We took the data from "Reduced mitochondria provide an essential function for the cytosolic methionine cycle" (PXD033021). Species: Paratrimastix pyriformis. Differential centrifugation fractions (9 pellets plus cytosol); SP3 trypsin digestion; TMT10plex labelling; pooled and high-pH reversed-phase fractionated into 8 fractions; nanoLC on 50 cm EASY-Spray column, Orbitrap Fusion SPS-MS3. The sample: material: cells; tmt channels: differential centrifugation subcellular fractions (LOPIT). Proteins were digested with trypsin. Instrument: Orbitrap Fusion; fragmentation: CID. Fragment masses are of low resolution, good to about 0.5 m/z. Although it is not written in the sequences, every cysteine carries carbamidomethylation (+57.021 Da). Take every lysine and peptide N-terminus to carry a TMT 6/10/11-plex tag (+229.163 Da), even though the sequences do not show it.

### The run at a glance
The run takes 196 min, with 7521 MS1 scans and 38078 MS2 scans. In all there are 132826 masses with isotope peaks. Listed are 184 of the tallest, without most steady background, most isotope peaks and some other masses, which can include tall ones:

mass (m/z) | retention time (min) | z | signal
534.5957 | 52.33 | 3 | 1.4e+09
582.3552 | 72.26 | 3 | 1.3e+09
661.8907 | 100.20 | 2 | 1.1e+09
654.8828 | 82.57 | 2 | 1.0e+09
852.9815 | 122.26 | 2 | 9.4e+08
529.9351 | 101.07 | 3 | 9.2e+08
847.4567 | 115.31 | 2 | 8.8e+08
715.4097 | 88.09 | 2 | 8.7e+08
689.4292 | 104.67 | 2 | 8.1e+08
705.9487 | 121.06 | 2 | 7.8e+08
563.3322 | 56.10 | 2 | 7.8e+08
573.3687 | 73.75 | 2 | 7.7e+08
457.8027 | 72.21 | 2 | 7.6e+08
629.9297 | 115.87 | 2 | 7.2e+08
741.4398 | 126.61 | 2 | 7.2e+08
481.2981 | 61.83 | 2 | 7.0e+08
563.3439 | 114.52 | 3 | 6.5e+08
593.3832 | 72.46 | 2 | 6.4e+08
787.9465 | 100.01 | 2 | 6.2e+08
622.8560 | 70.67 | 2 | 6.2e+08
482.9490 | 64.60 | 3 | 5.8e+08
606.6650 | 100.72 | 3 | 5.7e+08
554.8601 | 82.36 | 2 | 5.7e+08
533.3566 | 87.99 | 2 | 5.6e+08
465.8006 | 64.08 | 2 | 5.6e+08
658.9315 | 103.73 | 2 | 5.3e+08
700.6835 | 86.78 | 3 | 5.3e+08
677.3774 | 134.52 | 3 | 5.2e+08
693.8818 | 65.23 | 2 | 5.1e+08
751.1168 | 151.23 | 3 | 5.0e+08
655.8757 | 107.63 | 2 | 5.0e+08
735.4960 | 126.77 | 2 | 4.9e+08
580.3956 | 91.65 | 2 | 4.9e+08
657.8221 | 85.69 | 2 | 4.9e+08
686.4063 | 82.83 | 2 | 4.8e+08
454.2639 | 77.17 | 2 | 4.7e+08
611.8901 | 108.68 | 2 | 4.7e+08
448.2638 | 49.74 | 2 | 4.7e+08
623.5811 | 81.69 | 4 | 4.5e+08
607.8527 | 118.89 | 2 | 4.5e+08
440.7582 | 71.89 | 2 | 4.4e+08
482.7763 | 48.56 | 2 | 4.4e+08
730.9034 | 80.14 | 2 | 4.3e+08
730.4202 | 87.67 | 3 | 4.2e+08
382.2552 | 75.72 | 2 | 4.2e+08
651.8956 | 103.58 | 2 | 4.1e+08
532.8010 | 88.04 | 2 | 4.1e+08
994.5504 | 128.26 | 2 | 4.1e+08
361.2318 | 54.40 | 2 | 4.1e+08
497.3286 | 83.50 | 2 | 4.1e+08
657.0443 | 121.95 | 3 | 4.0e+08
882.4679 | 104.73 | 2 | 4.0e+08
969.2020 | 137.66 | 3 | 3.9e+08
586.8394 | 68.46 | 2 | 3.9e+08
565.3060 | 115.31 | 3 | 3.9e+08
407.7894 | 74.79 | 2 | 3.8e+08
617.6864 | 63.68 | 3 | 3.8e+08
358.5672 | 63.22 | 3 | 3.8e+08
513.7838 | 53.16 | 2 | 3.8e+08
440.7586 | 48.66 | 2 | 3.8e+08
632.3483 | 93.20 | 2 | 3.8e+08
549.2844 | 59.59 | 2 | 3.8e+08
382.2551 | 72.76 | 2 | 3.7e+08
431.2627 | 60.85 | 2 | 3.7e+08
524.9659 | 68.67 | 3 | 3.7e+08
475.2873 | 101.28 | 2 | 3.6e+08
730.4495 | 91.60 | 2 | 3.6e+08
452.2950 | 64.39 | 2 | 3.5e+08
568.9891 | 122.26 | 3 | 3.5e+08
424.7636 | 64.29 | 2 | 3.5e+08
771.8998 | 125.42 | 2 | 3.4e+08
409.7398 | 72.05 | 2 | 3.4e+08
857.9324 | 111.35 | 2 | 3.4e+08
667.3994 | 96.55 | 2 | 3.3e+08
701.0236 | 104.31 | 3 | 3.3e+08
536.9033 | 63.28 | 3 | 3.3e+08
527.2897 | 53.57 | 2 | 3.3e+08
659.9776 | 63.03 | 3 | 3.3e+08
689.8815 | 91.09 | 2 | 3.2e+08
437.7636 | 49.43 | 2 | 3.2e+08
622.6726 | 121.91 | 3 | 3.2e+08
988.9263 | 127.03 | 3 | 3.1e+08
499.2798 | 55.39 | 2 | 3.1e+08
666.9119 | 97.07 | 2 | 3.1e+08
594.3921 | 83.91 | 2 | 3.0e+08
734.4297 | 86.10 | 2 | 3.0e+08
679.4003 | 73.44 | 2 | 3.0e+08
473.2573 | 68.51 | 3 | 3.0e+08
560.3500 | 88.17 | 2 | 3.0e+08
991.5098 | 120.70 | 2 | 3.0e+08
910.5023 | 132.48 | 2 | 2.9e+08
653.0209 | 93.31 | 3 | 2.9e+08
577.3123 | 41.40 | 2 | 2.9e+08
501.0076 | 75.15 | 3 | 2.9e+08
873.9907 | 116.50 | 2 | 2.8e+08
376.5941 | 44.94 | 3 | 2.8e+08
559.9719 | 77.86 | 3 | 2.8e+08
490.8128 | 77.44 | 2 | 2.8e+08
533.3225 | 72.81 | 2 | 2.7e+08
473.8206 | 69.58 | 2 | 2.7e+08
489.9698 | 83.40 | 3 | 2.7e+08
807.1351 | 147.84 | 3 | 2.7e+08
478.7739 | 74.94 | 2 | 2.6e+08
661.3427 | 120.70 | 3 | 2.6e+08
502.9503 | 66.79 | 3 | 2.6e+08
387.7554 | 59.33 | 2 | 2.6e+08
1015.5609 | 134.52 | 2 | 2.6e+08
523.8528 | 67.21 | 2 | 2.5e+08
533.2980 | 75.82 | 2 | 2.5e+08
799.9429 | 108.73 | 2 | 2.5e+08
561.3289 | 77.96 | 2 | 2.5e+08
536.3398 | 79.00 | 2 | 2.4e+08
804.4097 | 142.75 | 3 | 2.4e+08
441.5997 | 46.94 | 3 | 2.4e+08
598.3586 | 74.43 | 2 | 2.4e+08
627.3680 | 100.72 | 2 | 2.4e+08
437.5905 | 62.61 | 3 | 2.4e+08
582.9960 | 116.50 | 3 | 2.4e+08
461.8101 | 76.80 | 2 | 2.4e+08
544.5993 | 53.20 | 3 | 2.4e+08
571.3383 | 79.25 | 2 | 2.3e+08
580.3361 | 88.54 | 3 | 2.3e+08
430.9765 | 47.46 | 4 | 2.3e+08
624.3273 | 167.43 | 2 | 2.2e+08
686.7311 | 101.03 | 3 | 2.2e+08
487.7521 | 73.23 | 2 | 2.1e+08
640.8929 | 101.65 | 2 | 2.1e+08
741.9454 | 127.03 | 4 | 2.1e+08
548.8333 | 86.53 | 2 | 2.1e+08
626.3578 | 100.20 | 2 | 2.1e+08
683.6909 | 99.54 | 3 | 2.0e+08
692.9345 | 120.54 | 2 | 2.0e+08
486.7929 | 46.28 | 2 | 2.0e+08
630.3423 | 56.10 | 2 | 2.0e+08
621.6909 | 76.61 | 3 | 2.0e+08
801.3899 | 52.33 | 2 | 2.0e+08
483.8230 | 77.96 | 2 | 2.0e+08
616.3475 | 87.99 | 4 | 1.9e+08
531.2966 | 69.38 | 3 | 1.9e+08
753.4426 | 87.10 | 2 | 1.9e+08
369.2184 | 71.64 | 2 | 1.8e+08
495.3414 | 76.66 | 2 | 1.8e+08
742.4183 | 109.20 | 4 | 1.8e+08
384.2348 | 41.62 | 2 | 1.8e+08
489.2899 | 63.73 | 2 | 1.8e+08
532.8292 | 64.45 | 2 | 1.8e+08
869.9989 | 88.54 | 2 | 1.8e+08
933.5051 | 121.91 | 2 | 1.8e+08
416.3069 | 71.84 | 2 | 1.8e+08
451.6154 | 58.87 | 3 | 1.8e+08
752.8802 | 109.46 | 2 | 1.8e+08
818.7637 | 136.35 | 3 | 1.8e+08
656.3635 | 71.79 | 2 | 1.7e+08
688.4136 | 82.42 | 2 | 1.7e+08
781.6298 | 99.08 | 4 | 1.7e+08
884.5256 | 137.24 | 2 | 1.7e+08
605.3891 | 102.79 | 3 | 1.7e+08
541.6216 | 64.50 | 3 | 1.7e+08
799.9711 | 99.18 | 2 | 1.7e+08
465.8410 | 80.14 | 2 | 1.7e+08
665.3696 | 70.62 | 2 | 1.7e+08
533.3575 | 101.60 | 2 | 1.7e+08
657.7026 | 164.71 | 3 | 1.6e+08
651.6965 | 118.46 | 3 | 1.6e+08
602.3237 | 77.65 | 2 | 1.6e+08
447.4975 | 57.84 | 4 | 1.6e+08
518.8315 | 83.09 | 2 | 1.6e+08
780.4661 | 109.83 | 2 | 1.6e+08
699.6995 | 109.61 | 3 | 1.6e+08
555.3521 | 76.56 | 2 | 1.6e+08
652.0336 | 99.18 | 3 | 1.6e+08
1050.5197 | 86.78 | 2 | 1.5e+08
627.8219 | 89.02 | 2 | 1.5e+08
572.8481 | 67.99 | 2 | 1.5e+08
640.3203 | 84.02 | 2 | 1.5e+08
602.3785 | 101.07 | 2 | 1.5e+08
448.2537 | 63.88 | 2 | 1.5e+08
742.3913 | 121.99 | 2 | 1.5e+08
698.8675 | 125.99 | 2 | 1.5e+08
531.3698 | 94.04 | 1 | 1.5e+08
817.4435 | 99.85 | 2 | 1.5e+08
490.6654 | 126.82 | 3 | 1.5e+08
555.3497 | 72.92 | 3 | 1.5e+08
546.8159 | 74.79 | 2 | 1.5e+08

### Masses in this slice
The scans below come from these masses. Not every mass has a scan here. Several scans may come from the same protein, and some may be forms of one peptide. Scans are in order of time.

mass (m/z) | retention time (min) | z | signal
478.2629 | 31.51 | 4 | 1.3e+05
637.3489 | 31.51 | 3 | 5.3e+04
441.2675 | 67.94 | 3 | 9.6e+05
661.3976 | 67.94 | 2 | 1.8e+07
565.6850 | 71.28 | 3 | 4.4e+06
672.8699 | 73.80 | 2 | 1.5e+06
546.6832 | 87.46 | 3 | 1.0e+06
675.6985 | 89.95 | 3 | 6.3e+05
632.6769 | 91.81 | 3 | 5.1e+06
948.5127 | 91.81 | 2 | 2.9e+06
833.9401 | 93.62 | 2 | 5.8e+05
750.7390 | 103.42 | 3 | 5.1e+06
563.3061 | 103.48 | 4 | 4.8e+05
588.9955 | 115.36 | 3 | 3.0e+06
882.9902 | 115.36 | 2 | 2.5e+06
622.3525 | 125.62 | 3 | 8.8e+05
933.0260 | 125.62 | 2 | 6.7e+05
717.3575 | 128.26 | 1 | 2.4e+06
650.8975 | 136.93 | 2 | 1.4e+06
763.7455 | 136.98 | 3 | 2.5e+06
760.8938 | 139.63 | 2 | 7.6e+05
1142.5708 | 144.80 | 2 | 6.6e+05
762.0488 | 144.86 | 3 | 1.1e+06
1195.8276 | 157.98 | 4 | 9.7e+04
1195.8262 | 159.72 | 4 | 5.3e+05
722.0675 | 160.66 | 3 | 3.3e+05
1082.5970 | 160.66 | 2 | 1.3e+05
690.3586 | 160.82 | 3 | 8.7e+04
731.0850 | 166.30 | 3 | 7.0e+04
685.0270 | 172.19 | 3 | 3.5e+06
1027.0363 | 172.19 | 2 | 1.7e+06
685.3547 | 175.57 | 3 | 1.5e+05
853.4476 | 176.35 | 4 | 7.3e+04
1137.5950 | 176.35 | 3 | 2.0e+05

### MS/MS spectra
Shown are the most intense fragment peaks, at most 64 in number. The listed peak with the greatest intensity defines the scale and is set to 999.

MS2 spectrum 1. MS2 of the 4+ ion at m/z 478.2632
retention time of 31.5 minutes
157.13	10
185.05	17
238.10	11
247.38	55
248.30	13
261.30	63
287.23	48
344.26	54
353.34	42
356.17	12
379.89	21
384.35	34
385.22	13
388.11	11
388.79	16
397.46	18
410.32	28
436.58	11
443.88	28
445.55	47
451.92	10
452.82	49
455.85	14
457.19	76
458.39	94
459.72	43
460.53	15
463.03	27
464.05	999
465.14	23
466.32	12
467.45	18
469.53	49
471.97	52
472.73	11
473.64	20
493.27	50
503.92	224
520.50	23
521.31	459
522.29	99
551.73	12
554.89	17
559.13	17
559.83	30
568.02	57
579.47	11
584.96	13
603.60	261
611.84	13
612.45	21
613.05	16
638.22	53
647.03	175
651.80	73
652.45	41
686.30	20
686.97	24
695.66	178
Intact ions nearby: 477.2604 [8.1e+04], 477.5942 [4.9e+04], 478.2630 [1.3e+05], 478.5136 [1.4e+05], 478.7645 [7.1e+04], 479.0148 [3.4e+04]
Plausible peptides: {"GPHPSAQPARPQPQGR": "95%"}
Fragment matches: 287.23 is b1; 384.35 is b2; 385.22 is b2 M+1; 457.19 is y4; 464.05 is y13+++; 503.92 is y9++; 521.31 is b3; 522.29 is b3 M+1; 568.02 is y10++; 603.60 is y11++; 647.03 is y12++; 695.66 is y13++

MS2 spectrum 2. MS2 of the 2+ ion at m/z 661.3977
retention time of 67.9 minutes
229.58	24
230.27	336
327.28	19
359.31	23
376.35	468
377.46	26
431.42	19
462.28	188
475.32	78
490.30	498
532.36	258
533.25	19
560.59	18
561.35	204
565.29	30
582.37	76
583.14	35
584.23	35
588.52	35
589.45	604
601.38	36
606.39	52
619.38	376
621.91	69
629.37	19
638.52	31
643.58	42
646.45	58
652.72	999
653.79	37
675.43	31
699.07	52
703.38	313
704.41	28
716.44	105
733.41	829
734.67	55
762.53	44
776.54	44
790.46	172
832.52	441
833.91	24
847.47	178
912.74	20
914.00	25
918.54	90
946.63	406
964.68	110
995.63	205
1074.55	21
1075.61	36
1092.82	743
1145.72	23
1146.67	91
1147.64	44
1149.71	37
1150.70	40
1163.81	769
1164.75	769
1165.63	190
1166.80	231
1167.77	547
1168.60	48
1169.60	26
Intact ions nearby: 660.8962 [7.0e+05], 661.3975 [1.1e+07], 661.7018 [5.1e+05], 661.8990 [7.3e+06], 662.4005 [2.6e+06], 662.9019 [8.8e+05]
Plausible peptides: {"PYVNSGVK": "99%"}
Fragment matches: 327.28 is b1; 359.31 is y1-NH3; 376.35 is y1; 377.46 is y1 M+1; 462.28 is a2; 475.32 is y2; 490.30 is b2; 532.36 is y3; 533.25 is y3 M+1; 561.35 is a3; 589.45 is b3; 601.38 is y4-H2O; 619.38 is y4; 652.72 is p-H2O++; 675.43 is a4; 703.38 is b4; 704.41 is b4 M+1; 716.44 is y5-NH3; 733.41 is y5; 762.53 is a5; 790.46 is b5; 832.52 is y6; 847.47 is b6; 918.54 is a7; 946.63 is b7; 995.63 is y7

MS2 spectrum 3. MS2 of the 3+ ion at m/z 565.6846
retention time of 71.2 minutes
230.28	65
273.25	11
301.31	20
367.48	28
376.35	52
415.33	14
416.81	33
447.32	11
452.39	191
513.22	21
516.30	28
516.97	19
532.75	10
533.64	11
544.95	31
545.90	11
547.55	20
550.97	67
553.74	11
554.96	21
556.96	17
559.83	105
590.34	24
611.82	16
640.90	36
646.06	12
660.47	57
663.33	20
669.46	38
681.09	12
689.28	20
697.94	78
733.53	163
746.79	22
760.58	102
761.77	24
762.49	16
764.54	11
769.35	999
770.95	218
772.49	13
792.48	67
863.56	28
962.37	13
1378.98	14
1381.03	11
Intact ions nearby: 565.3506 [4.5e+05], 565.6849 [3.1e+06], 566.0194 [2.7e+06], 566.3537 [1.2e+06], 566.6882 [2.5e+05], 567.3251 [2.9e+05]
Plausible peptides: {"ANTFEAVKK": "99%"}
Fragment matches: 301.31 is b1; 367.48 is y2++; 376.35 is y1; 415.33 is b2; 416.81 is y3++; 452.39 is y4++; 516.30 is b3; 559.83 is p-H2O+++; 590.34 is y6++; 640.90 is y7++; 660.47 is b8++; 663.33 is b4; 697.94 is y8++; 733.53 is y2; 792.48 is b5; 863.56 is b6

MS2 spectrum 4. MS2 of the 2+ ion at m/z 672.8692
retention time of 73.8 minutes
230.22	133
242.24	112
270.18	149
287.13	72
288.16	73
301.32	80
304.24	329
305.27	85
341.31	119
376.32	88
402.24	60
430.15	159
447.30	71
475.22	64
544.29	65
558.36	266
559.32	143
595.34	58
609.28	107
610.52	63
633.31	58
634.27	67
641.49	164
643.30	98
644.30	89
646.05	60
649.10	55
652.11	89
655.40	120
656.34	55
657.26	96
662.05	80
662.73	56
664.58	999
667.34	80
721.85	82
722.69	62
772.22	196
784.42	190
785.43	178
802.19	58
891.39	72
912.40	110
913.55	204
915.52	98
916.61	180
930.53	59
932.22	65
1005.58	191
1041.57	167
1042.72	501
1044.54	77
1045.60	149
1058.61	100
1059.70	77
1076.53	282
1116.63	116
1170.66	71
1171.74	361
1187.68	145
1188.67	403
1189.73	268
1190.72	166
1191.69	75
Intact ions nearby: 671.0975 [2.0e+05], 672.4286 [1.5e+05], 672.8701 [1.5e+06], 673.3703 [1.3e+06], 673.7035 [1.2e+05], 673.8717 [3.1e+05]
Plausible peptides: {"AEQLLQEER": "90%"}
Fragment matches: 287.13 is y2-NH3; 301.32 is b1; 304.24 is y2; 402.24 is a2; 430.15 is b2; 544.29 is y4-NH3; 558.36 is b3; 657.26 is y5-NH3; 784.42 is b5; 912.40 is b6; 915.52 is y7; 1041.57 is b7; 1044.54 is y8; 1170.66 is b8

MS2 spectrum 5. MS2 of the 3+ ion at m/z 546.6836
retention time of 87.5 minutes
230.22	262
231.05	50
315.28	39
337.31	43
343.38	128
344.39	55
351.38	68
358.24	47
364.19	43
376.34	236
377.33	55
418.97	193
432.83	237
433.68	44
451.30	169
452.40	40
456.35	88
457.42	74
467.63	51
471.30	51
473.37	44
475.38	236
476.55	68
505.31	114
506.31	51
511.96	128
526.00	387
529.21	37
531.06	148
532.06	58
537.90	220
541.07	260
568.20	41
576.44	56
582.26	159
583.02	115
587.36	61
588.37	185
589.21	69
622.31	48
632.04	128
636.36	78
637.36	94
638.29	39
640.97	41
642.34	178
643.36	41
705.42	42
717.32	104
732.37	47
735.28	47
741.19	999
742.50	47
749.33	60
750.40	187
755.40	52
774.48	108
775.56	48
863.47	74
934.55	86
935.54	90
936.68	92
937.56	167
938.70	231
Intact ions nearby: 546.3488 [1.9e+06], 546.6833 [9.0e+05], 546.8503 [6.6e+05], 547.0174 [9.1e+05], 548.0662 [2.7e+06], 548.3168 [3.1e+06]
Plausible peptides: {"KNYWIVK": "99%"}
Fragment matches: 358.24 is y1-H2O; 376.34 is y1; 377.33 is y1 M+1; 432.83 is b3++; 475.38 is y2; 476.55 is y2 M+1; 526.00 is b4++; 582.26 is b5++; 587.36 is b1; 588.37 is y3; 589.21 is y3 M+1; 632.04 is b6++; 774.48 is y4; 775.56 is y4 M+1; 937.56 is y5

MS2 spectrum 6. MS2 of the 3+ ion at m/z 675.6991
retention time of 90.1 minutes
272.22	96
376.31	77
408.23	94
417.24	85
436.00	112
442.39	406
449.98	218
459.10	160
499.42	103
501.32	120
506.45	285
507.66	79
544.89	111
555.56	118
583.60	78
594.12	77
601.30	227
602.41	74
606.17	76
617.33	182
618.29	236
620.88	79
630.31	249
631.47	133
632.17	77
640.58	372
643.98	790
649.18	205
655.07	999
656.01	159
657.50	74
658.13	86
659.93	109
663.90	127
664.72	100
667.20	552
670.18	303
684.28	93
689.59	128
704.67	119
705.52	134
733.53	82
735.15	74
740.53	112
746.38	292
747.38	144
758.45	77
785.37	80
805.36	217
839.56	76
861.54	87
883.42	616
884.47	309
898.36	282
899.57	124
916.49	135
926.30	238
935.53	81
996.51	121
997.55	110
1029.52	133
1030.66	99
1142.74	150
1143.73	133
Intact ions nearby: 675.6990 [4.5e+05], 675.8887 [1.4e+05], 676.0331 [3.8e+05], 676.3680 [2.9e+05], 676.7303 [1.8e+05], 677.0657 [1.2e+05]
Plausible peptides: {"SALEQGTLIHEAELER": "99%"}
Fragment matches: 417.24 is y3; 442.39 is y7++; 501.32 is b3; 506.45 is b8-H2O++; 555.56 is y9++; 606.17 is y10++; 617.33 is y5; 630.31 is b4; 631.47 is b4 M+1; 640.58 is b10++; 740.53 is b12++; 746.38 is y6; 747.38 is y6 M+1; 758.45 is b5; 861.54 is b14++; 883.42 is y7; 884.47 is y7 M+1; 916.49 is b7; 926.30 is b15++; 996.51 is y8; 1029.52 is b8; 1030.66 is b8 M+1; 1142.74 is b9; 1143.73 is b9 M+1

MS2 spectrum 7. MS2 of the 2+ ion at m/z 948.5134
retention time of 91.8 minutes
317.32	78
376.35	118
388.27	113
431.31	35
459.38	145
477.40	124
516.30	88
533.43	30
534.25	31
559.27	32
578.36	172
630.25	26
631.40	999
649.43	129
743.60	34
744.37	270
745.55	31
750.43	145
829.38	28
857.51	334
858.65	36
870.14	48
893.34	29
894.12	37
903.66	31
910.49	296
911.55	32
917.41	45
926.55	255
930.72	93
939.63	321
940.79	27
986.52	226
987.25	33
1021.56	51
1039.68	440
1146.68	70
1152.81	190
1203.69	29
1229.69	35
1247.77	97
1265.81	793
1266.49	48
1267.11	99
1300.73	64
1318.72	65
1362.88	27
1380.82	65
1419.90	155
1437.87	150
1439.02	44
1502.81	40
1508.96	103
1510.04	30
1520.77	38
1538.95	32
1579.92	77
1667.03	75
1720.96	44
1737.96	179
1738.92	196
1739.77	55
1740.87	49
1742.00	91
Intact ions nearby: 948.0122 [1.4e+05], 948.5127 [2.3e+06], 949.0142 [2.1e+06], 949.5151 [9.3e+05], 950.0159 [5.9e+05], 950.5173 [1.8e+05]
Plausible peptides: {"SAAGDLIECTATTK": "99%"}
Fragment matches: 317.32 is b1; 376.35 is y1; 388.27 is b2; 431.31 is a3; 459.38 is b3; 477.40 is y2; 516.30 is b4; 578.36 is y3; 631.40 is b5; 649.43 is y4; 744.37 is b6; 745.55 is b6 M+1; 750.43 is y5; 857.51 is b7; 858.65 is b7 M+1; 910.49 is y6; 911.55 is y6 M+1; 939.63 is p-H2O++; 986.52 is b8; 1021.56 is y7-H2O; 1039.68 is y7; 1146.68 is b9; 1152.81 is y8; 1229.69 is b10-H2O; 1247.77 is b10; 1265.81 is y9; 1300.73 is b11-H2O; 1318.72 is b11; 1362.88 is y10-H2O; 1380.82 is y10; 1419.90 is b12 or y11-H2O; 1437.87 is y11; 1439.02 is y11 M+1; 1502.81 is b13-H2O; 1508.96 is y12; 1510.04 is y12 M+1; 1520.77 is b13; 1579.92 is y13

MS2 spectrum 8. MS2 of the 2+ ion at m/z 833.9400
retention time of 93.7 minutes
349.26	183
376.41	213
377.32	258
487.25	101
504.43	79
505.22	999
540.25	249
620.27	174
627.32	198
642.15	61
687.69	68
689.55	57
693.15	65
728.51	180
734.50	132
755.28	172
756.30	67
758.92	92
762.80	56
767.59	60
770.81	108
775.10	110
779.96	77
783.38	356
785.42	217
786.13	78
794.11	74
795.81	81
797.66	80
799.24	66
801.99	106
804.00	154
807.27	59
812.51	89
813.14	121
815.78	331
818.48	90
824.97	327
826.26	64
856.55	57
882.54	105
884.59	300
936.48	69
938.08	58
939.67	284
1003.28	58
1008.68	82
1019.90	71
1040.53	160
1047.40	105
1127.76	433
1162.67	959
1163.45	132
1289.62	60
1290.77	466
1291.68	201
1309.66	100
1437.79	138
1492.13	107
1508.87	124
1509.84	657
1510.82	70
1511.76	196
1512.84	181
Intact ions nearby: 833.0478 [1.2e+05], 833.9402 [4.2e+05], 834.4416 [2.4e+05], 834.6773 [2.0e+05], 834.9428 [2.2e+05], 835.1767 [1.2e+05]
Plausible peptides: {"FYSTGVYDEK": "99%"}
Fragment matches: 349.26 is a1; 376.41 is y1; 377.32 is b1; 505.22 is y2; 540.25 is b2; 620.27 is y3; 627.32 is b3; 728.51 is b4; 767.59 is b5-H2O; 783.38 is y4; 785.42 is b5; 824.97 is p-H2O++; 856.55 is a6; 882.54 is y5; 884.59 is b6; 939.67 is y6; 1040.53 is y7; 1047.40 is b7; 1127.76 is y8; 1162.67 is b8; 1290.77 is y9

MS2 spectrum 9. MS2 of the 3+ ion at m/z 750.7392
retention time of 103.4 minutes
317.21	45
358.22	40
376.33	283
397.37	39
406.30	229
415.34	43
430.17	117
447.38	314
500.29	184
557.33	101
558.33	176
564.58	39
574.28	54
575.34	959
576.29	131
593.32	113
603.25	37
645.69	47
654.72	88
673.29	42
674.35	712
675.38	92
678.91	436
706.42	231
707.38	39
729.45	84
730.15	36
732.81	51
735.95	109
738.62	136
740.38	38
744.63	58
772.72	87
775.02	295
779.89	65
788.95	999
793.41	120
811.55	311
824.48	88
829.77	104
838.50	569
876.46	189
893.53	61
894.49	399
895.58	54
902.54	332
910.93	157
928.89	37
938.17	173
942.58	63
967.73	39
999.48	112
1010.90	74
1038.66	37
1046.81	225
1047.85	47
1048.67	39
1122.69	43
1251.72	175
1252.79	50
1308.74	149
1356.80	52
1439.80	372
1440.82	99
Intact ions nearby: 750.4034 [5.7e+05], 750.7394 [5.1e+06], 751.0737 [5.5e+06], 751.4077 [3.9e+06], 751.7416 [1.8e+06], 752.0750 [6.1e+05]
Plausible peptides: {"SLYLSTPMEGMHVQAK": "99%"}
Fragment matches: 317.21 is b1; 358.22 is y1-H2O; 376.33 is y1; 406.30 is y5++; 447.38 is y2; 500.29 is y7++; 557.33 is y3-H2O; 558.33 is y3-NH3; 575.34 is y3; 576.29 is y3 M+1; 593.32 is b3; 654.72 is b10++; 674.35 is y4; 675.38 is y4 M+1; 678.91 is y10++; 706.42 is b4; 707.38 is b4 M+1; 729.45 is y11++; 779.89 is b12-H2O++; 788.95 is b12++; 793.41 is b5 or y5-H2O; 811.55 is y5; 829.77 is y13++ or b13-H2O++; 838.50 is b13++; 876.46 is b6-H2O; 893.53 is b14-H2O++; 894.49 is b6; 895.58 is b6 M+1; 902.54 is b14++; 910.93 is y14++; 938.17 is b15++; 942.58 is y6; 967.73 is y15++; 999.48 is y7; 1122.69 is b8; 1251.72 is b9; 1252.79 is b9 M+1; 1308.74 is b10; 1356.80 is y10; 1439.80 is b11; 1440.82 is b11 M+1

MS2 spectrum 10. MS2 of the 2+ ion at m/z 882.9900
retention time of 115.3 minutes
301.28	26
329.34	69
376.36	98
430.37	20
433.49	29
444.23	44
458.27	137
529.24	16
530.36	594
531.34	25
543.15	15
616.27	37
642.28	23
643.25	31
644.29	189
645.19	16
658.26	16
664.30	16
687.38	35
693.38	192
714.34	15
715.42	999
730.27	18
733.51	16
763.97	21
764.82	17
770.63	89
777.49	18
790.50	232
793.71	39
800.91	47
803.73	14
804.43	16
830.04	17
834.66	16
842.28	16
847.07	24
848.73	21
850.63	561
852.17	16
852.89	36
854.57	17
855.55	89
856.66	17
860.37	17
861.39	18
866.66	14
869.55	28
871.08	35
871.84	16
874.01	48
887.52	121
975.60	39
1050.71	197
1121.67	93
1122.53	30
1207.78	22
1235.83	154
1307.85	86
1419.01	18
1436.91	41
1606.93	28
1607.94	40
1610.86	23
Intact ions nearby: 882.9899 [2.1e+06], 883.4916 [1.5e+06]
Plausible peptides: {"VEWAYPPYPGK": "99%"}
Fragment matches: 301.28 is a1; 329.34 is b1; 376.36 is y1; 430.37 is a2; 433.49 is y2; 444.23 is y6++; 458.27 is b2; 530.36 is y3; 531.34 is y3 M+1; 616.27 is a3; 644.29 is b3; 645.19 is b3 M+1; 687.38 is a4; 693.38 is y4; 715.42 is b4; 790.50 is y5; 869.55 is y6-H2O; 874.01 is p-H2O++; 887.52 is y6; 975.60 is b6; 1050.71 is y7; 1121.67 is y8; 1122.53 is y8 M+1; 1207.78 is a8; 1235.83 is b8; 1307.85 is y9; 1436.91 is y10

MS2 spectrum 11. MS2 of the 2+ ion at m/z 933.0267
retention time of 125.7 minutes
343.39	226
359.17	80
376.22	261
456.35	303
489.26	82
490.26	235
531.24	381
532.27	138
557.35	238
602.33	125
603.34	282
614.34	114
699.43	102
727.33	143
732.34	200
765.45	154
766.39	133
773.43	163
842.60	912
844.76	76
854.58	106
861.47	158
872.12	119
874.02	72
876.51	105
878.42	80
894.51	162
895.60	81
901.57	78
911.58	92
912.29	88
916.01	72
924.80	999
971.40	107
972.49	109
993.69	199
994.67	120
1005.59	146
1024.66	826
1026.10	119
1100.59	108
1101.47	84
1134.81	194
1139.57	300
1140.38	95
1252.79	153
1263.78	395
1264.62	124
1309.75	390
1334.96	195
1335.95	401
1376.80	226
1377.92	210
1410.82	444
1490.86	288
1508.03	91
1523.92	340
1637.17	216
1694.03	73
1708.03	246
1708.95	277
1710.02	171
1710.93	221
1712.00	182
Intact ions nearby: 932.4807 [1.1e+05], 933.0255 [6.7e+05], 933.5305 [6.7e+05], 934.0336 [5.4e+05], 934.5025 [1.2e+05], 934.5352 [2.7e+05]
Plausible peptides: {"EGDNQVVEYLLK": "99%"}
Fragment matches: 376.22 is y1; 489.26 is y2; 531.24 is b3; 532.27 is b3 M+1; 602.33 is y3; 765.45 is y4; 773.43 is b5; 854.58 is b6-H2O; 876.51 is y5-H2O; 894.51 is y5; 895.60 is y5 M+1; 971.40 is b7; 993.69 is y6; 994.67 is y6 M+1; 1100.59 is b8; 1101.47 is b8 M+1; 1263.78 is b9; 1264.62 is b9 M+1; 1334.96 is y9; 1376.80 is b10; 1377.92 is b10 M+1

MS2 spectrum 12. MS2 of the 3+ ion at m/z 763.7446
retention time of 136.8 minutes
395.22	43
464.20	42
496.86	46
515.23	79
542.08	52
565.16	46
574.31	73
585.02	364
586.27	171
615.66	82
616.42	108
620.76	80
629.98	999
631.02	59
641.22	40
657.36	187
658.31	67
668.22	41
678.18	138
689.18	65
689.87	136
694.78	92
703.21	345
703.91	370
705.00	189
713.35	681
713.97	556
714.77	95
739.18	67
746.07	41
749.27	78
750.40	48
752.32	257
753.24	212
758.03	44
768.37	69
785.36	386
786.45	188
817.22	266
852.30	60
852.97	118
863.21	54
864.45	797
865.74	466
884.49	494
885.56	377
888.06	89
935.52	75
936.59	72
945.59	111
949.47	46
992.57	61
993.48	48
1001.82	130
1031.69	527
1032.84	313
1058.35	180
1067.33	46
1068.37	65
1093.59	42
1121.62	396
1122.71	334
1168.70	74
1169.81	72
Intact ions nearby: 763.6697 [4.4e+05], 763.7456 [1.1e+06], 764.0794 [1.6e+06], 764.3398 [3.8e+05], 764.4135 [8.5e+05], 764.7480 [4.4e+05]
Plausible peptides: {"YATLADAGEHFVQAANLLR": "99%"}
Fragment matches: 464.20 is b2; 515.23 is y4; 565.16 is b3; 585.02 is y10++; 586.27 is y5; 629.98 is b10++; 657.36 is y6; 658.31 is y6 M+1; 678.18 is y12++ or b4; 703.21 is b11++; 713.35 is y13++; 749.27 is b5; 750.40 is b5 M+1; 768.37 is y7-NH3; 785.36 is y7; 786.45 is y7 M+1; 817.22 is b13++; 852.30 is b14++; 863.21 is y16++; 864.45 is b6; 884.49 is y8; 888.06 is b15++; 935.52 is b7; 1001.82 is b17++; 1031.69 is y9; 1032.84 is y9 M+1; 1058.35 is b18++; 1121.62 is b9; 1122.71 is b9 M+1; 1168.70 is y10

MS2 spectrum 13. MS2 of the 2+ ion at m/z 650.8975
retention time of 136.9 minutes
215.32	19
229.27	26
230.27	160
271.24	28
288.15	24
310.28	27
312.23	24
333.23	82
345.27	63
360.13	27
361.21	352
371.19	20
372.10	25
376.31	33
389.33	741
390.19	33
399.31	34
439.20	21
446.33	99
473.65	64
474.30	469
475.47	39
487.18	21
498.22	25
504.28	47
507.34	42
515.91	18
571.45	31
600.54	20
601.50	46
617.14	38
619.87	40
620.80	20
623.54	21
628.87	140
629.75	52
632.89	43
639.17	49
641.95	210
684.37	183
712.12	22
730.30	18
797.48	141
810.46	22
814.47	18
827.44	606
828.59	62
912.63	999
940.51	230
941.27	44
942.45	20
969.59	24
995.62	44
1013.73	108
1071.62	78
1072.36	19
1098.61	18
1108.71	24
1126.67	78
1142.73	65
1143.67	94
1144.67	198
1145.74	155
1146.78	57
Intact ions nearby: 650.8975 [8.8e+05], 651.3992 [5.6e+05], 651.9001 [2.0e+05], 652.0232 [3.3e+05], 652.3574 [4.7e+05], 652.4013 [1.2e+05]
Plausible peptides: {"MLPILDTLR": "99%"}
Fragment matches: 271.24 is y2-NH3; 288.15 is y2; 333.23 is a1; 361.21 is b1; 371.19 is y3-H2O; 389.33 is y3; 390.19 is y3 M+1; 446.33 is a2; 474.30 is b2; 475.47 is b2 M+1; 487.18 is y4-NH3; 504.28 is y4; 571.45 is b3; 641.95 is p-H2O++; 684.37 is b4; 797.48 is b5; 810.46 is y7-NH3; 827.44 is y7; 828.59 is y7 M+1; 912.63 is b6; 940.51 is y8; 995.62 is b7-H2O; 1013.73 is b7; 1108.71 is b8-H2O; 1126.67 is b8

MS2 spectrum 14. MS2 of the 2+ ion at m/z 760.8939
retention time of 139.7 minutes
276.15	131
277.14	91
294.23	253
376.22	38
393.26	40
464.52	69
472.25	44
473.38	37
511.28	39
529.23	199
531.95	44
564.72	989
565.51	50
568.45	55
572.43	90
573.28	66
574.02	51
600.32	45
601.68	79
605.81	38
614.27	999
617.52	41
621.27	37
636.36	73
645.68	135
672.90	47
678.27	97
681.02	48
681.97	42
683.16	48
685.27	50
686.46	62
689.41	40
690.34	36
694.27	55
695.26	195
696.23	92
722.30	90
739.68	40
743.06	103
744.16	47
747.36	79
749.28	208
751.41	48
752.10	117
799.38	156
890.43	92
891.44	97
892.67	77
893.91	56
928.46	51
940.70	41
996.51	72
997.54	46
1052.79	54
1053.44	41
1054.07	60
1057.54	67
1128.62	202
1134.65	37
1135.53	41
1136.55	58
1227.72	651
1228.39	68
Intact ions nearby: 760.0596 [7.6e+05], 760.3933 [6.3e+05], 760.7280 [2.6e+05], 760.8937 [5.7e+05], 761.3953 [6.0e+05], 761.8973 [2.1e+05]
Plausible peptides: {"DNINIEEAVQF": "99%"}
Fragment matches: 276.15 is y2-H2O; 294.23 is y2; 376.22 is y3-NH3; 393.26 is y3; 572.43 is b3; 686.46 is b4; 722.30 is y6; 752.10 is p-H2O++; 799.38 is b5; 928.46 is b6; 1057.54 is b7; 1128.62 is b8; 1227.72 is b9

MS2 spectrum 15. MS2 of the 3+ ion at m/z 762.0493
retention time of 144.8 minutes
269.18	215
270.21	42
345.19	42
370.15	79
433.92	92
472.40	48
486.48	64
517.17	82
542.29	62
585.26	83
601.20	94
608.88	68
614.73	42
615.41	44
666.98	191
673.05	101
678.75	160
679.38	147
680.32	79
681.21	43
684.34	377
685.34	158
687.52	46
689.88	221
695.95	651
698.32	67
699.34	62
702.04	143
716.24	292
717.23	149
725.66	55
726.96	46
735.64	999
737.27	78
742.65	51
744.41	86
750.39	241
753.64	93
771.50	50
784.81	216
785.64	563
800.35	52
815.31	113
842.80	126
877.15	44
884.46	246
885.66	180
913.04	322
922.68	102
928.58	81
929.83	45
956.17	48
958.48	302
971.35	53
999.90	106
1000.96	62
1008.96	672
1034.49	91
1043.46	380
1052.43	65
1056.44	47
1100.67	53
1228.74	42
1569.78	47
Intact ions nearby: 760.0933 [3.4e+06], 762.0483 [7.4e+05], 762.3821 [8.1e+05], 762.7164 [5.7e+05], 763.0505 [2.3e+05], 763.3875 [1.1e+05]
Plausible peptides: {"NQLVSLSEQQLVDCATSY": "99%"}
Fragment matches: 269.18 is y2; 370.15 is y3; 472.40 is b2; 585.26 is b3; 601.20 is y5; 614.73 is b9++; 678.75 is b10++; 684.34 is b4; 685.34 is b4 M+1; 698.32 is y6-H2O; 716.24 is y6; 717.23 is y6 M+1; 735.64 is b11++; 771.50 is b5; 784.81 is b12++; 815.31 is y7; 842.80 is b13++; 884.46 is b6; 885.66 is b6 M+1; 922.68 is b14++; 928.58 is y8; 958.48 is b15++; 1008.96 is b16++; 1043.46 is b17-H2O++; 1056.44 is y9; 1100.67 is b8; 1228.74 is b9

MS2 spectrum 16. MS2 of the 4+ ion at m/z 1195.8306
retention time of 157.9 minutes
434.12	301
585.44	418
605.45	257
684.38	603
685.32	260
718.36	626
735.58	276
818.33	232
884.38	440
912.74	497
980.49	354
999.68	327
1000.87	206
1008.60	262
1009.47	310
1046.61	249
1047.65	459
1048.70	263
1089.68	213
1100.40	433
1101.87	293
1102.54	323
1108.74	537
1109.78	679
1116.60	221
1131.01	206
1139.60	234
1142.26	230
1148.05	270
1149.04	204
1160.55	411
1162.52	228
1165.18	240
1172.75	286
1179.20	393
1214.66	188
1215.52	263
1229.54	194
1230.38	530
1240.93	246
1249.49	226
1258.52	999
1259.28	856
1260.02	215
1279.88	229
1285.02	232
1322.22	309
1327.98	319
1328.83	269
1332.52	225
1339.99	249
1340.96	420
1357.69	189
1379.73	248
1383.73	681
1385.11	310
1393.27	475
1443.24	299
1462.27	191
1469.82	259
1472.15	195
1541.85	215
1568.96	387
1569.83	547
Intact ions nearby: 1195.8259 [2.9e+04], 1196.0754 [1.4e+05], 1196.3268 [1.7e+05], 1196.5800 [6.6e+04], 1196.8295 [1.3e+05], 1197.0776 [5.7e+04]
Plausible peptides: {"NQLVSLSEQQLVDCATSYGNEGCNGGLM[+15.9949]TEGIQYVIDNK selected as M+1": "80%", "NQLVSLSEQQLVDCATSYGNEGCN[+0.9840]GGLM[+15.9949]TEGIQYVIDNK": "5%"}
Fragment matches (top candidate): 585.44 is b3; 605.45 is y3; 684.38 is b4; 685.32 is b4 M+1; 718.36 is y4; 735.58 is b11++; 884.38 is b6; 980.49 is y6; 1008.60 is b16++; 1100.40 is b8; 1108.74 is y7; 1162.52 is b19++; 1229.54 is y20++; 1469.82 is b11; 1568.96 is b12

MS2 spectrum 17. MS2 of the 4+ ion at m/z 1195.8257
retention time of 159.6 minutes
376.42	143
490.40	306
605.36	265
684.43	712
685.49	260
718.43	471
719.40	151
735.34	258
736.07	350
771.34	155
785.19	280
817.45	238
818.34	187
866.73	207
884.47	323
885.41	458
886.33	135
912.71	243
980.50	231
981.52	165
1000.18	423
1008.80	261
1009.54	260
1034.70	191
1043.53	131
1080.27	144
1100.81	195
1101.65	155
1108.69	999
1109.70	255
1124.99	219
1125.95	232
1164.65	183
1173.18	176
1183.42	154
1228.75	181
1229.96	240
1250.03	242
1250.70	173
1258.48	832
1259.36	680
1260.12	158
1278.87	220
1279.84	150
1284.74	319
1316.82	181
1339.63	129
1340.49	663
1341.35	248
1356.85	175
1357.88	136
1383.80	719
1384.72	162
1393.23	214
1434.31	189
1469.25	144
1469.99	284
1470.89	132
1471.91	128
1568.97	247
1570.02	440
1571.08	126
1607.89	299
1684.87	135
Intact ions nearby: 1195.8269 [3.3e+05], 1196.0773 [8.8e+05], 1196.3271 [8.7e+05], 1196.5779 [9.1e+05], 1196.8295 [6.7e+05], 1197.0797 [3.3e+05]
Relative to scan 15, this peptide measures about 2496.15 Da heavier. The peaks in common include scan 15's b4, b6 and b9.
Plausible peptides: {"NQLVSLSEQQLVDCATSYGNEGCN[+0.9840]GGLM[+15.9949]TEGIQYVIDNK": "60%", "NQLVSLSEQQLVDCATSYGN[+0.9840]EGCNGGLM[+15.9949]TEGIQYVIDNK": "10%", "NQLVSLSEQQLVDCATSYGNEGCNGGLM[+15.9949]TEGIQ[+0.9840]YVIDNK": "10%", "NQLVSLSEQQ[+0.9840]LVDCATSYGNEGCNGGLM[+15.9949]TEGIQYVIDNK": "5%"}
Fragment matches (top candidate): 376.42 is y1; 490.40 is y2; 605.36 is y3; 684.43 is b4; 685.49 is b4 M+1; 718.43 is y4; 719.40 is y4 M+1; 817.45 is y5; 884.47 is b6; 980.50 is y6; 981.52 is y6 M+1; 1108.69 is y7; 1109.70 is y7 M+1; 1228.75 is b9; 1229.96 is y20++; 1258.48 is y21++; 1278.87 is y9; 1279.84 is y9 M+1; 1339.63 is y22++; 1356.85 is b10; 1357.88 is b10 M+1; 1469.25 is y25++ or b25-H2O++; 1568.97 is b12

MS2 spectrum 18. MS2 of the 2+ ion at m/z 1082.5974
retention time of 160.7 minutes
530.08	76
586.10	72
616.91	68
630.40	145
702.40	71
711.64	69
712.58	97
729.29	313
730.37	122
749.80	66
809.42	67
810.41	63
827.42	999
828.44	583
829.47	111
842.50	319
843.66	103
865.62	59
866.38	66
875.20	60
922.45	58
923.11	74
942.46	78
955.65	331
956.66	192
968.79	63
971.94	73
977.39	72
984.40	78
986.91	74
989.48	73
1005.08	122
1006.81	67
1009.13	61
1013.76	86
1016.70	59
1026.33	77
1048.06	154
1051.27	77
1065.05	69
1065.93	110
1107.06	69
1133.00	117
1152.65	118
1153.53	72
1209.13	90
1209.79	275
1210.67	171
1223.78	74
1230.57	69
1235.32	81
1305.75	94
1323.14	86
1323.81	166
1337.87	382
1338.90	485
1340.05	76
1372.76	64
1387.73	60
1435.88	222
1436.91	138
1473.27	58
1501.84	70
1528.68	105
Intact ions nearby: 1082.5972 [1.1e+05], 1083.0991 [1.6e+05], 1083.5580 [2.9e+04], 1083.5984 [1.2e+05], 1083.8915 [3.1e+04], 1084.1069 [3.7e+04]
Plausible peptides: {"GELTVLLGPIDPASSYFR": "99%"}
Fragment matches: 630.40 is b4; 729.29 is b5; 730.37 is y6; 809.42 is y7-H2O; 827.42 is y7; 828.44 is y7 M+1; 842.50 is b6; 843.66 is b6 M+1; 875.20 is y16++; 942.46 is y8; 955.65 is b7; 956.66 is b7 M+1; 1152.65 is y10; 1153.53 is y10 M+1; 1209.79 is y11; 1210.67 is y11 M+1; 1305.75 is y12-NH3; 1337.87 is b11; 1435.88 is y13; 1436.91 is y13 M+1

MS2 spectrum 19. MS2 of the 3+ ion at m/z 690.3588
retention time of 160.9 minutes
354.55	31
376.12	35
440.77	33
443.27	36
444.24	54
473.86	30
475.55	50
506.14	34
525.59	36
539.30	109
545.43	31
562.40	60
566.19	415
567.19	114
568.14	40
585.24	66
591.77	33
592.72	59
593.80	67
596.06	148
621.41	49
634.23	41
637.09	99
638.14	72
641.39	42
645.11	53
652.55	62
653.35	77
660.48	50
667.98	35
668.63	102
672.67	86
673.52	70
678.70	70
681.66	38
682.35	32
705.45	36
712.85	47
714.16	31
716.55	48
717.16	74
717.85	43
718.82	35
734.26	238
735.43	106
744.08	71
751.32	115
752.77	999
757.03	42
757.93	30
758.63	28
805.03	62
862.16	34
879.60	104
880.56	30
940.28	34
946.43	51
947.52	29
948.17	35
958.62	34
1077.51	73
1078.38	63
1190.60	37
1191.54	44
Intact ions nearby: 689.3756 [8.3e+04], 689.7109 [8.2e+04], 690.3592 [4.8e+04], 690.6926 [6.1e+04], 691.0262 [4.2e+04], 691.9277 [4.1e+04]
Plausible peptides: {"FMILPDMLQNAPM[+15.9949]FR": "99%"}
Fragment matches: 539.30 is b7++; 562.40 is y9++; 566.19 is y4; 567.19 is y4 M+1; 596.06 is b8++; 621.41 is b3; 637.09 is y5; 668.63 is y11++; 734.26 is b4 or y6-NH3; 751.32 is y6; 752.77 is b11++; 879.60 is y7; 880.56 is y7 M+1; 946.43 is b6; 947.52 is b6 M+1; 1077.51 is b7; 1078.38 is b7 M+1; 1190.60 is b8

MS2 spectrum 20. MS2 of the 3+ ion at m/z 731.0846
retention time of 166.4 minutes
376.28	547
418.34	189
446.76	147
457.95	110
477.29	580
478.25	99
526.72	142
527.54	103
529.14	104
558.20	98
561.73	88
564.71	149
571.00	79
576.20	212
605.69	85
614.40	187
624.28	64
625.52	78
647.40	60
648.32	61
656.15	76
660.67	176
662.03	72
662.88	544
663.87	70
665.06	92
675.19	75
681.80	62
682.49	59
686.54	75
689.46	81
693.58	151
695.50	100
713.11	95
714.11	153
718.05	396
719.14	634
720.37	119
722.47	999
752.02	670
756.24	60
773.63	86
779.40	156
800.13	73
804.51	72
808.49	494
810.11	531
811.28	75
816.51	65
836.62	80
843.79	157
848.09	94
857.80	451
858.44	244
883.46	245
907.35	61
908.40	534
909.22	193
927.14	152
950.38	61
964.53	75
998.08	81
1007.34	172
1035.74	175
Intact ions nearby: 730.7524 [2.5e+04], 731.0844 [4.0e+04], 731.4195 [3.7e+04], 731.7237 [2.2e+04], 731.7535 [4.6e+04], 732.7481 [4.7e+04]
Plausible peptides: {"DNINIEEAVQFLVTK": "99%"}
Fragment matches: 376.28 is y1; 477.29 is y2; 478.25 is y2 M+1; 529.14 is b7++; 564.71 is b8++; 576.20 is y3; 614.40 is b9++; 686.54 is b4; 689.46 is y4; 752.02 is b11++; 808.49 is b12++; 836.62 is y5; 857.80 is b13++; 908.40 is b14++; 964.53 is y6

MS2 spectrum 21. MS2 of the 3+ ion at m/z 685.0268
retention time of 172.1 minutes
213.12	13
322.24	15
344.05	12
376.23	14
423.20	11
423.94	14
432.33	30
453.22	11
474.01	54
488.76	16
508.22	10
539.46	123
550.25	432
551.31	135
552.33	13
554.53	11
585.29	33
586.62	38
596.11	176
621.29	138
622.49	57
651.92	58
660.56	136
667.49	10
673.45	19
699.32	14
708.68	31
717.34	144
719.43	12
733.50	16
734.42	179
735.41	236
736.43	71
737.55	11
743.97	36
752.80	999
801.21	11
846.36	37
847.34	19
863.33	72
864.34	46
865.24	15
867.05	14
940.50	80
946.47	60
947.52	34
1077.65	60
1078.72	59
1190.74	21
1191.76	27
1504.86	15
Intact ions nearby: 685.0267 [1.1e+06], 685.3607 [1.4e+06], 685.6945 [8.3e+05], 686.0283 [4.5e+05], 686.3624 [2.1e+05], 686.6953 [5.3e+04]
Relative to scan 19, the neutral mass is about 16.00 Da lighter. Shared peaks include scan 19's b6, b7, b7++, b8, b8++ and b11++. Shifted by that mass, divided by the ion's charge: scan 19's y4 to 550.25, y6 to 735.41, y7 to 863.33, y11++ to 660.56.
Plausible peptides: {"FMILPDMLQNAPMFR": "99%"}
Fragment matches: 432.33 is y7++; 453.22 is y3; 508.22 is b2; 539.46 is b7++; 550.25 is y4; 551.31 is y4 M+1; 596.11 is b8++; 621.29 is y5 or b3; 660.56 is y11++; 734.42 is b4; 735.41 is y6; 736.43 is y6 M+1; 752.80 is b11++; 846.36 is y7-NH3; 847.34 is y7-NH3 M+1; 863.33 is y7; 864.34 is y7 M+1; 946.47 is b6; 947.52 is b6 M+1; 1077.65 is b7; 1190.74 is b8

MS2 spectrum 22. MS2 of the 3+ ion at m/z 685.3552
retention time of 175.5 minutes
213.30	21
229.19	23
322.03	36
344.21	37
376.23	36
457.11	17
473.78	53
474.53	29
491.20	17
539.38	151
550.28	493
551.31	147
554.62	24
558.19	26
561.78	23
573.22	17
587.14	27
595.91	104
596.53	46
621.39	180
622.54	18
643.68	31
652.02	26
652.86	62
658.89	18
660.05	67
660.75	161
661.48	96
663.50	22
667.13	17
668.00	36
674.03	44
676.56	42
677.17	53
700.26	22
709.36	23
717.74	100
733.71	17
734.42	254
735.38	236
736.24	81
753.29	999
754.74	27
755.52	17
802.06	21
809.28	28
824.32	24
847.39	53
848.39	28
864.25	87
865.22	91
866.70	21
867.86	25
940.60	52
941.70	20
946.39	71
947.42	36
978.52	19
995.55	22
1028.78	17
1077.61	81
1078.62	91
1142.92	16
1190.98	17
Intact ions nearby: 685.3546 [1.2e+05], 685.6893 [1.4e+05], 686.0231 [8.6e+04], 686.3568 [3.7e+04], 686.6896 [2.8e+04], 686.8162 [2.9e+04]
Plausible peptides: {"FMILPDMLQ[+0.9840]NAPMFR": "45%", "FMILPDMLQN[+0.9840]APMFR": "45%"}
Fragment matches (top candidate): 539.38 is b7++; 550.28 is y4; 551.31 is y4 M+1; 595.91 is b8++; 621.39 is b3 or y5; 660.75 is y11++ or b9++; 717.74 is y12++ or b10++; 734.42 is b4; 735.38 is y6; 736.24 is y6 M+1; 753.29 is b11++; 847.39 is y7-NH3; 848.39 is y7-NH3 M+1; 940.60 is b14++; 946.39 is b6; 947.42 is b6 M+1; 1077.61 is b7

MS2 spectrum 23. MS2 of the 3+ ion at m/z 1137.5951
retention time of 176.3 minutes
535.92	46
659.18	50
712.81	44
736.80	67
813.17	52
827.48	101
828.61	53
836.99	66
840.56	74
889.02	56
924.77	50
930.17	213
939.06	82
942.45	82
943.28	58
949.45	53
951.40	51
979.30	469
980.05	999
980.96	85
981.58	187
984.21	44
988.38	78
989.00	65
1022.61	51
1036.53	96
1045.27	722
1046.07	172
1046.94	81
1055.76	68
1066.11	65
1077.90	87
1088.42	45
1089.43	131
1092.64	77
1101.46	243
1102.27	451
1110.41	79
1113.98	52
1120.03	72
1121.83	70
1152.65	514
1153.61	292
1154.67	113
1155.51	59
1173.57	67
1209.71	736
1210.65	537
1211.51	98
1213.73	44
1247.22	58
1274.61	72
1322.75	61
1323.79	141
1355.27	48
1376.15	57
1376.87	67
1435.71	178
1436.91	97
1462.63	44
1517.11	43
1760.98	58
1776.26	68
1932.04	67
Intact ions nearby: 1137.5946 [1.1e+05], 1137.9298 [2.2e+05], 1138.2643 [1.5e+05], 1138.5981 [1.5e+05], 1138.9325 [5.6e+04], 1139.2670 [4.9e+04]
Relative to scan 18, the neutral mass is about 1246.58 Da heavier. Shared peaks include that scan's y7, y8, y10, y11 and y13.
Plausible peptides: {"VPQASTSTSWTTGELTVLLGPIDPASSYFR": "99%"}
Fragment matches: 827.48 is y7; 828.61 is y7 M+1; 930.17 is b16-H2O++; 939.06 is b16++; 942.45 is y8; 943.28 is y8 M+1; 1036.53 is b18-H2O++ or b18-NH3++; 1045.27 is b18++; 1092.64 is b19-H2O++; 1101.46 is b19++; 1152.65 is y10; 1153.61 is y10 M+1; 1209.71 is y11; 1210.65 is y11 M+1; 1247.22 is y23-H2O++; 1274.61 is b10; 1322.75 is y12; 1376.87 is b25++; 1435.71 is y13

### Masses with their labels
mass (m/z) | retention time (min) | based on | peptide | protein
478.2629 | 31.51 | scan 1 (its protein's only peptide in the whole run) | GPHPSAQPARPQPQGR | Uncharacterized protein (A0ABQ8USR6) (rests on one peptide)
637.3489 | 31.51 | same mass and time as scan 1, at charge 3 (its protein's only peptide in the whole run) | GPHPSAQPARPQPQGR | Uncharacterized protein (A0ABQ8USR6) (rests on one peptide)
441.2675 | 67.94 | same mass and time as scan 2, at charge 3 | PYVNSGVK | Cysteine proteinase 3 (A0ABQ8UKC4)
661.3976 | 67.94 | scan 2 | PYVNSGVK | Cysteine proteinase 3 (A0ABQ8UKC4)
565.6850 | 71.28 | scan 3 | ANTFEAVKK | Ras-related protein Rab (A0ABQ8UNR5)
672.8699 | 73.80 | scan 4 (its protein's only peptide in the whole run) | AEQLLQEER | Uncharacterized protein (A0ABQ8UKK8) (rests on one peptide)
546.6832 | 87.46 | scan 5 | KNYWIVK | Cysteine proteinase 3 (A0ABQ8UKC4)
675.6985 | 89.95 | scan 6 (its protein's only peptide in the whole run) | SALEQGTLIHEAELER | Uncharacterized protein (A0ABQ8UN93) (rests on one peptide)
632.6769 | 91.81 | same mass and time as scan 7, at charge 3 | SAAGDLIECTATTK | Pregnancy-associated plasma protein A (A0ABQ8UCF1)
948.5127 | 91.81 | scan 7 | SAAGDLIECTATTK | Pregnancy-associated plasma protein A (A0ABQ8UCF1)
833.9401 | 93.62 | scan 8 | FYSTGVYDEK | Cysteine proteinase 3 (A0ABQ8UKC4)
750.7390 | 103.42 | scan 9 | SLYLSTPMEGMHVQAK | Cysteine proteinase 3 (A0ABQ8UKC4)
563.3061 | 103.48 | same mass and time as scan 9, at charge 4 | SLYLSTPMEGMHVQAK | Cysteine proteinase 3 (A0ABQ8UKC4)
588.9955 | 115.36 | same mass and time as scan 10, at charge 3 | VEWAYPPYPGK | Pregnancy-associated plasma protein A (A0ABQ8UCF1)
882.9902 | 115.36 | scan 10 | VEWAYPPYPGK | Pregnancy-associated plasma protein A (A0ABQ8UCF1)
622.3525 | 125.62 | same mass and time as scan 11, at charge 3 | EGDNQVVEYLLK | Ras-related protein Rab (A0ABQ8UNR5)
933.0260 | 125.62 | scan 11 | EGDNQVVEYLLK | Ras-related protein Rab (A0ABQ8UNR5)
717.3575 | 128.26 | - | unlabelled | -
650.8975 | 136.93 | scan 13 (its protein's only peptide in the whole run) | MLPILDTLR | Desumoylating isopeptidase 1 (A0ABQ8UJD4) (rests on one peptide)
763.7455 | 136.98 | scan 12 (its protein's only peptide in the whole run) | YATLADAGEHFVQAANLLR | MYND-type domain-containing protein (A0ABQ8UKJ1) (rests on one peptide)
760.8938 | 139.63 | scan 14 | DNINIEEAVQF | Ras-related protein Rab (A0ABQ8UNR5)
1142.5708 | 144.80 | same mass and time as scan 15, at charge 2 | NQLVSLSEQQLVDCATSY | Cysteine proteinase 3 (A0ABQ8UKC4)
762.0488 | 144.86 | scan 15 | NQLVSLSEQQLVDCATSY | Cysteine proteinase 3 (A0ABQ8UKC4)
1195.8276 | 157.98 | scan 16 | NQLVSLSEQQLVDCATSYGNEGCNGGLM[+15.9949]TEGIQYVIDNK selected as M+1 (modification uncertain) | Cysteine proteinase 3 (A0ABQ8UKC4)
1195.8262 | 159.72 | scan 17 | NQLVSLSEQQLVDCATSYGNEGCN[+0.9840]GGLM[+15.9949]TEGIQYVIDNK (site uncertain) | Cysteine proteinase 3 (A0ABQ8UKC4)
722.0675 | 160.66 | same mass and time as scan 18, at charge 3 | GELTVLLGPIDPASSYFR | Pregnancy-associated plasma protein A (A0ABQ8UCF1)
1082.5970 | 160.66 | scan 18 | GELTVLLGPIDPASSYFR | Pregnancy-associated plasma protein A (A0ABQ8UCF1)
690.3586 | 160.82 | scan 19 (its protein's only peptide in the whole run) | FMILPDMLQNAPM[+15.9949]FR | Small nuclear ribonucleoprotein Sm D3 (A0ABQ8UPX6) (rests on one peptide)
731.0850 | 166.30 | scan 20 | DNINIEEAVQFLVTK | Ras-related protein Rab (A0ABQ8UNR5)
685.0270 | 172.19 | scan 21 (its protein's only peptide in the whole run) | FMILPDMLQNAPMFR | Small nuclear ribonucleoprotein Sm D3 (A0ABQ8UPX6) (rests on one peptide)
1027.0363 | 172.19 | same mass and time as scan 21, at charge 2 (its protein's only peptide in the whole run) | FMILPDMLQNAPMFR | Small nuclear ribonucleoprotein Sm D3 (A0ABQ8UPX6) (rests on one peptide)
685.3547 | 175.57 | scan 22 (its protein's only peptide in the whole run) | FMILPDMLQ[+0.9840]NAPMFR (site uncertain) | Small nuclear ribonucleoprotein Sm D3 (A0ABQ8UPX6) (rests on one peptide)
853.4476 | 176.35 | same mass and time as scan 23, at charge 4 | VPQASTSTSWTTGELTVLLGPIDPASSYFR | Pregnancy-associated plasma protein A (A0ABQ8UCF1)
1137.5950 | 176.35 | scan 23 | VPQASTSTSWTTGELTVLLGPIDPASSYFR | Pregnancy-associated plasma protein A (A0ABQ8UCF1)

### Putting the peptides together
- Scans 2, 5, 8, 9, 15, 16 and 17: 6 peptides of Cysteine proteinase 3 (PAPYR_4422, A0ABQ8UKC4). These scans cover residues 83-106, 149-187, 252-261 and 285-291 of its 326 residues.
- Scans 3, 11, 14 and 20: 4 peptides of Ras-related protein Rab (PAPYR_3083, A0ABQ8UNR5). These scans cover residues 7-18, 102-110 and 169-183 of its 224 residues.
- Scans 7, 10, 18 and 23: 4 peptides of Pregnancy-associated plasma protein A (PAPYR_7678, A0ABQ8UCF1). These scans cover residues 510-520, 635-648 and 691-720 of its 917 residues.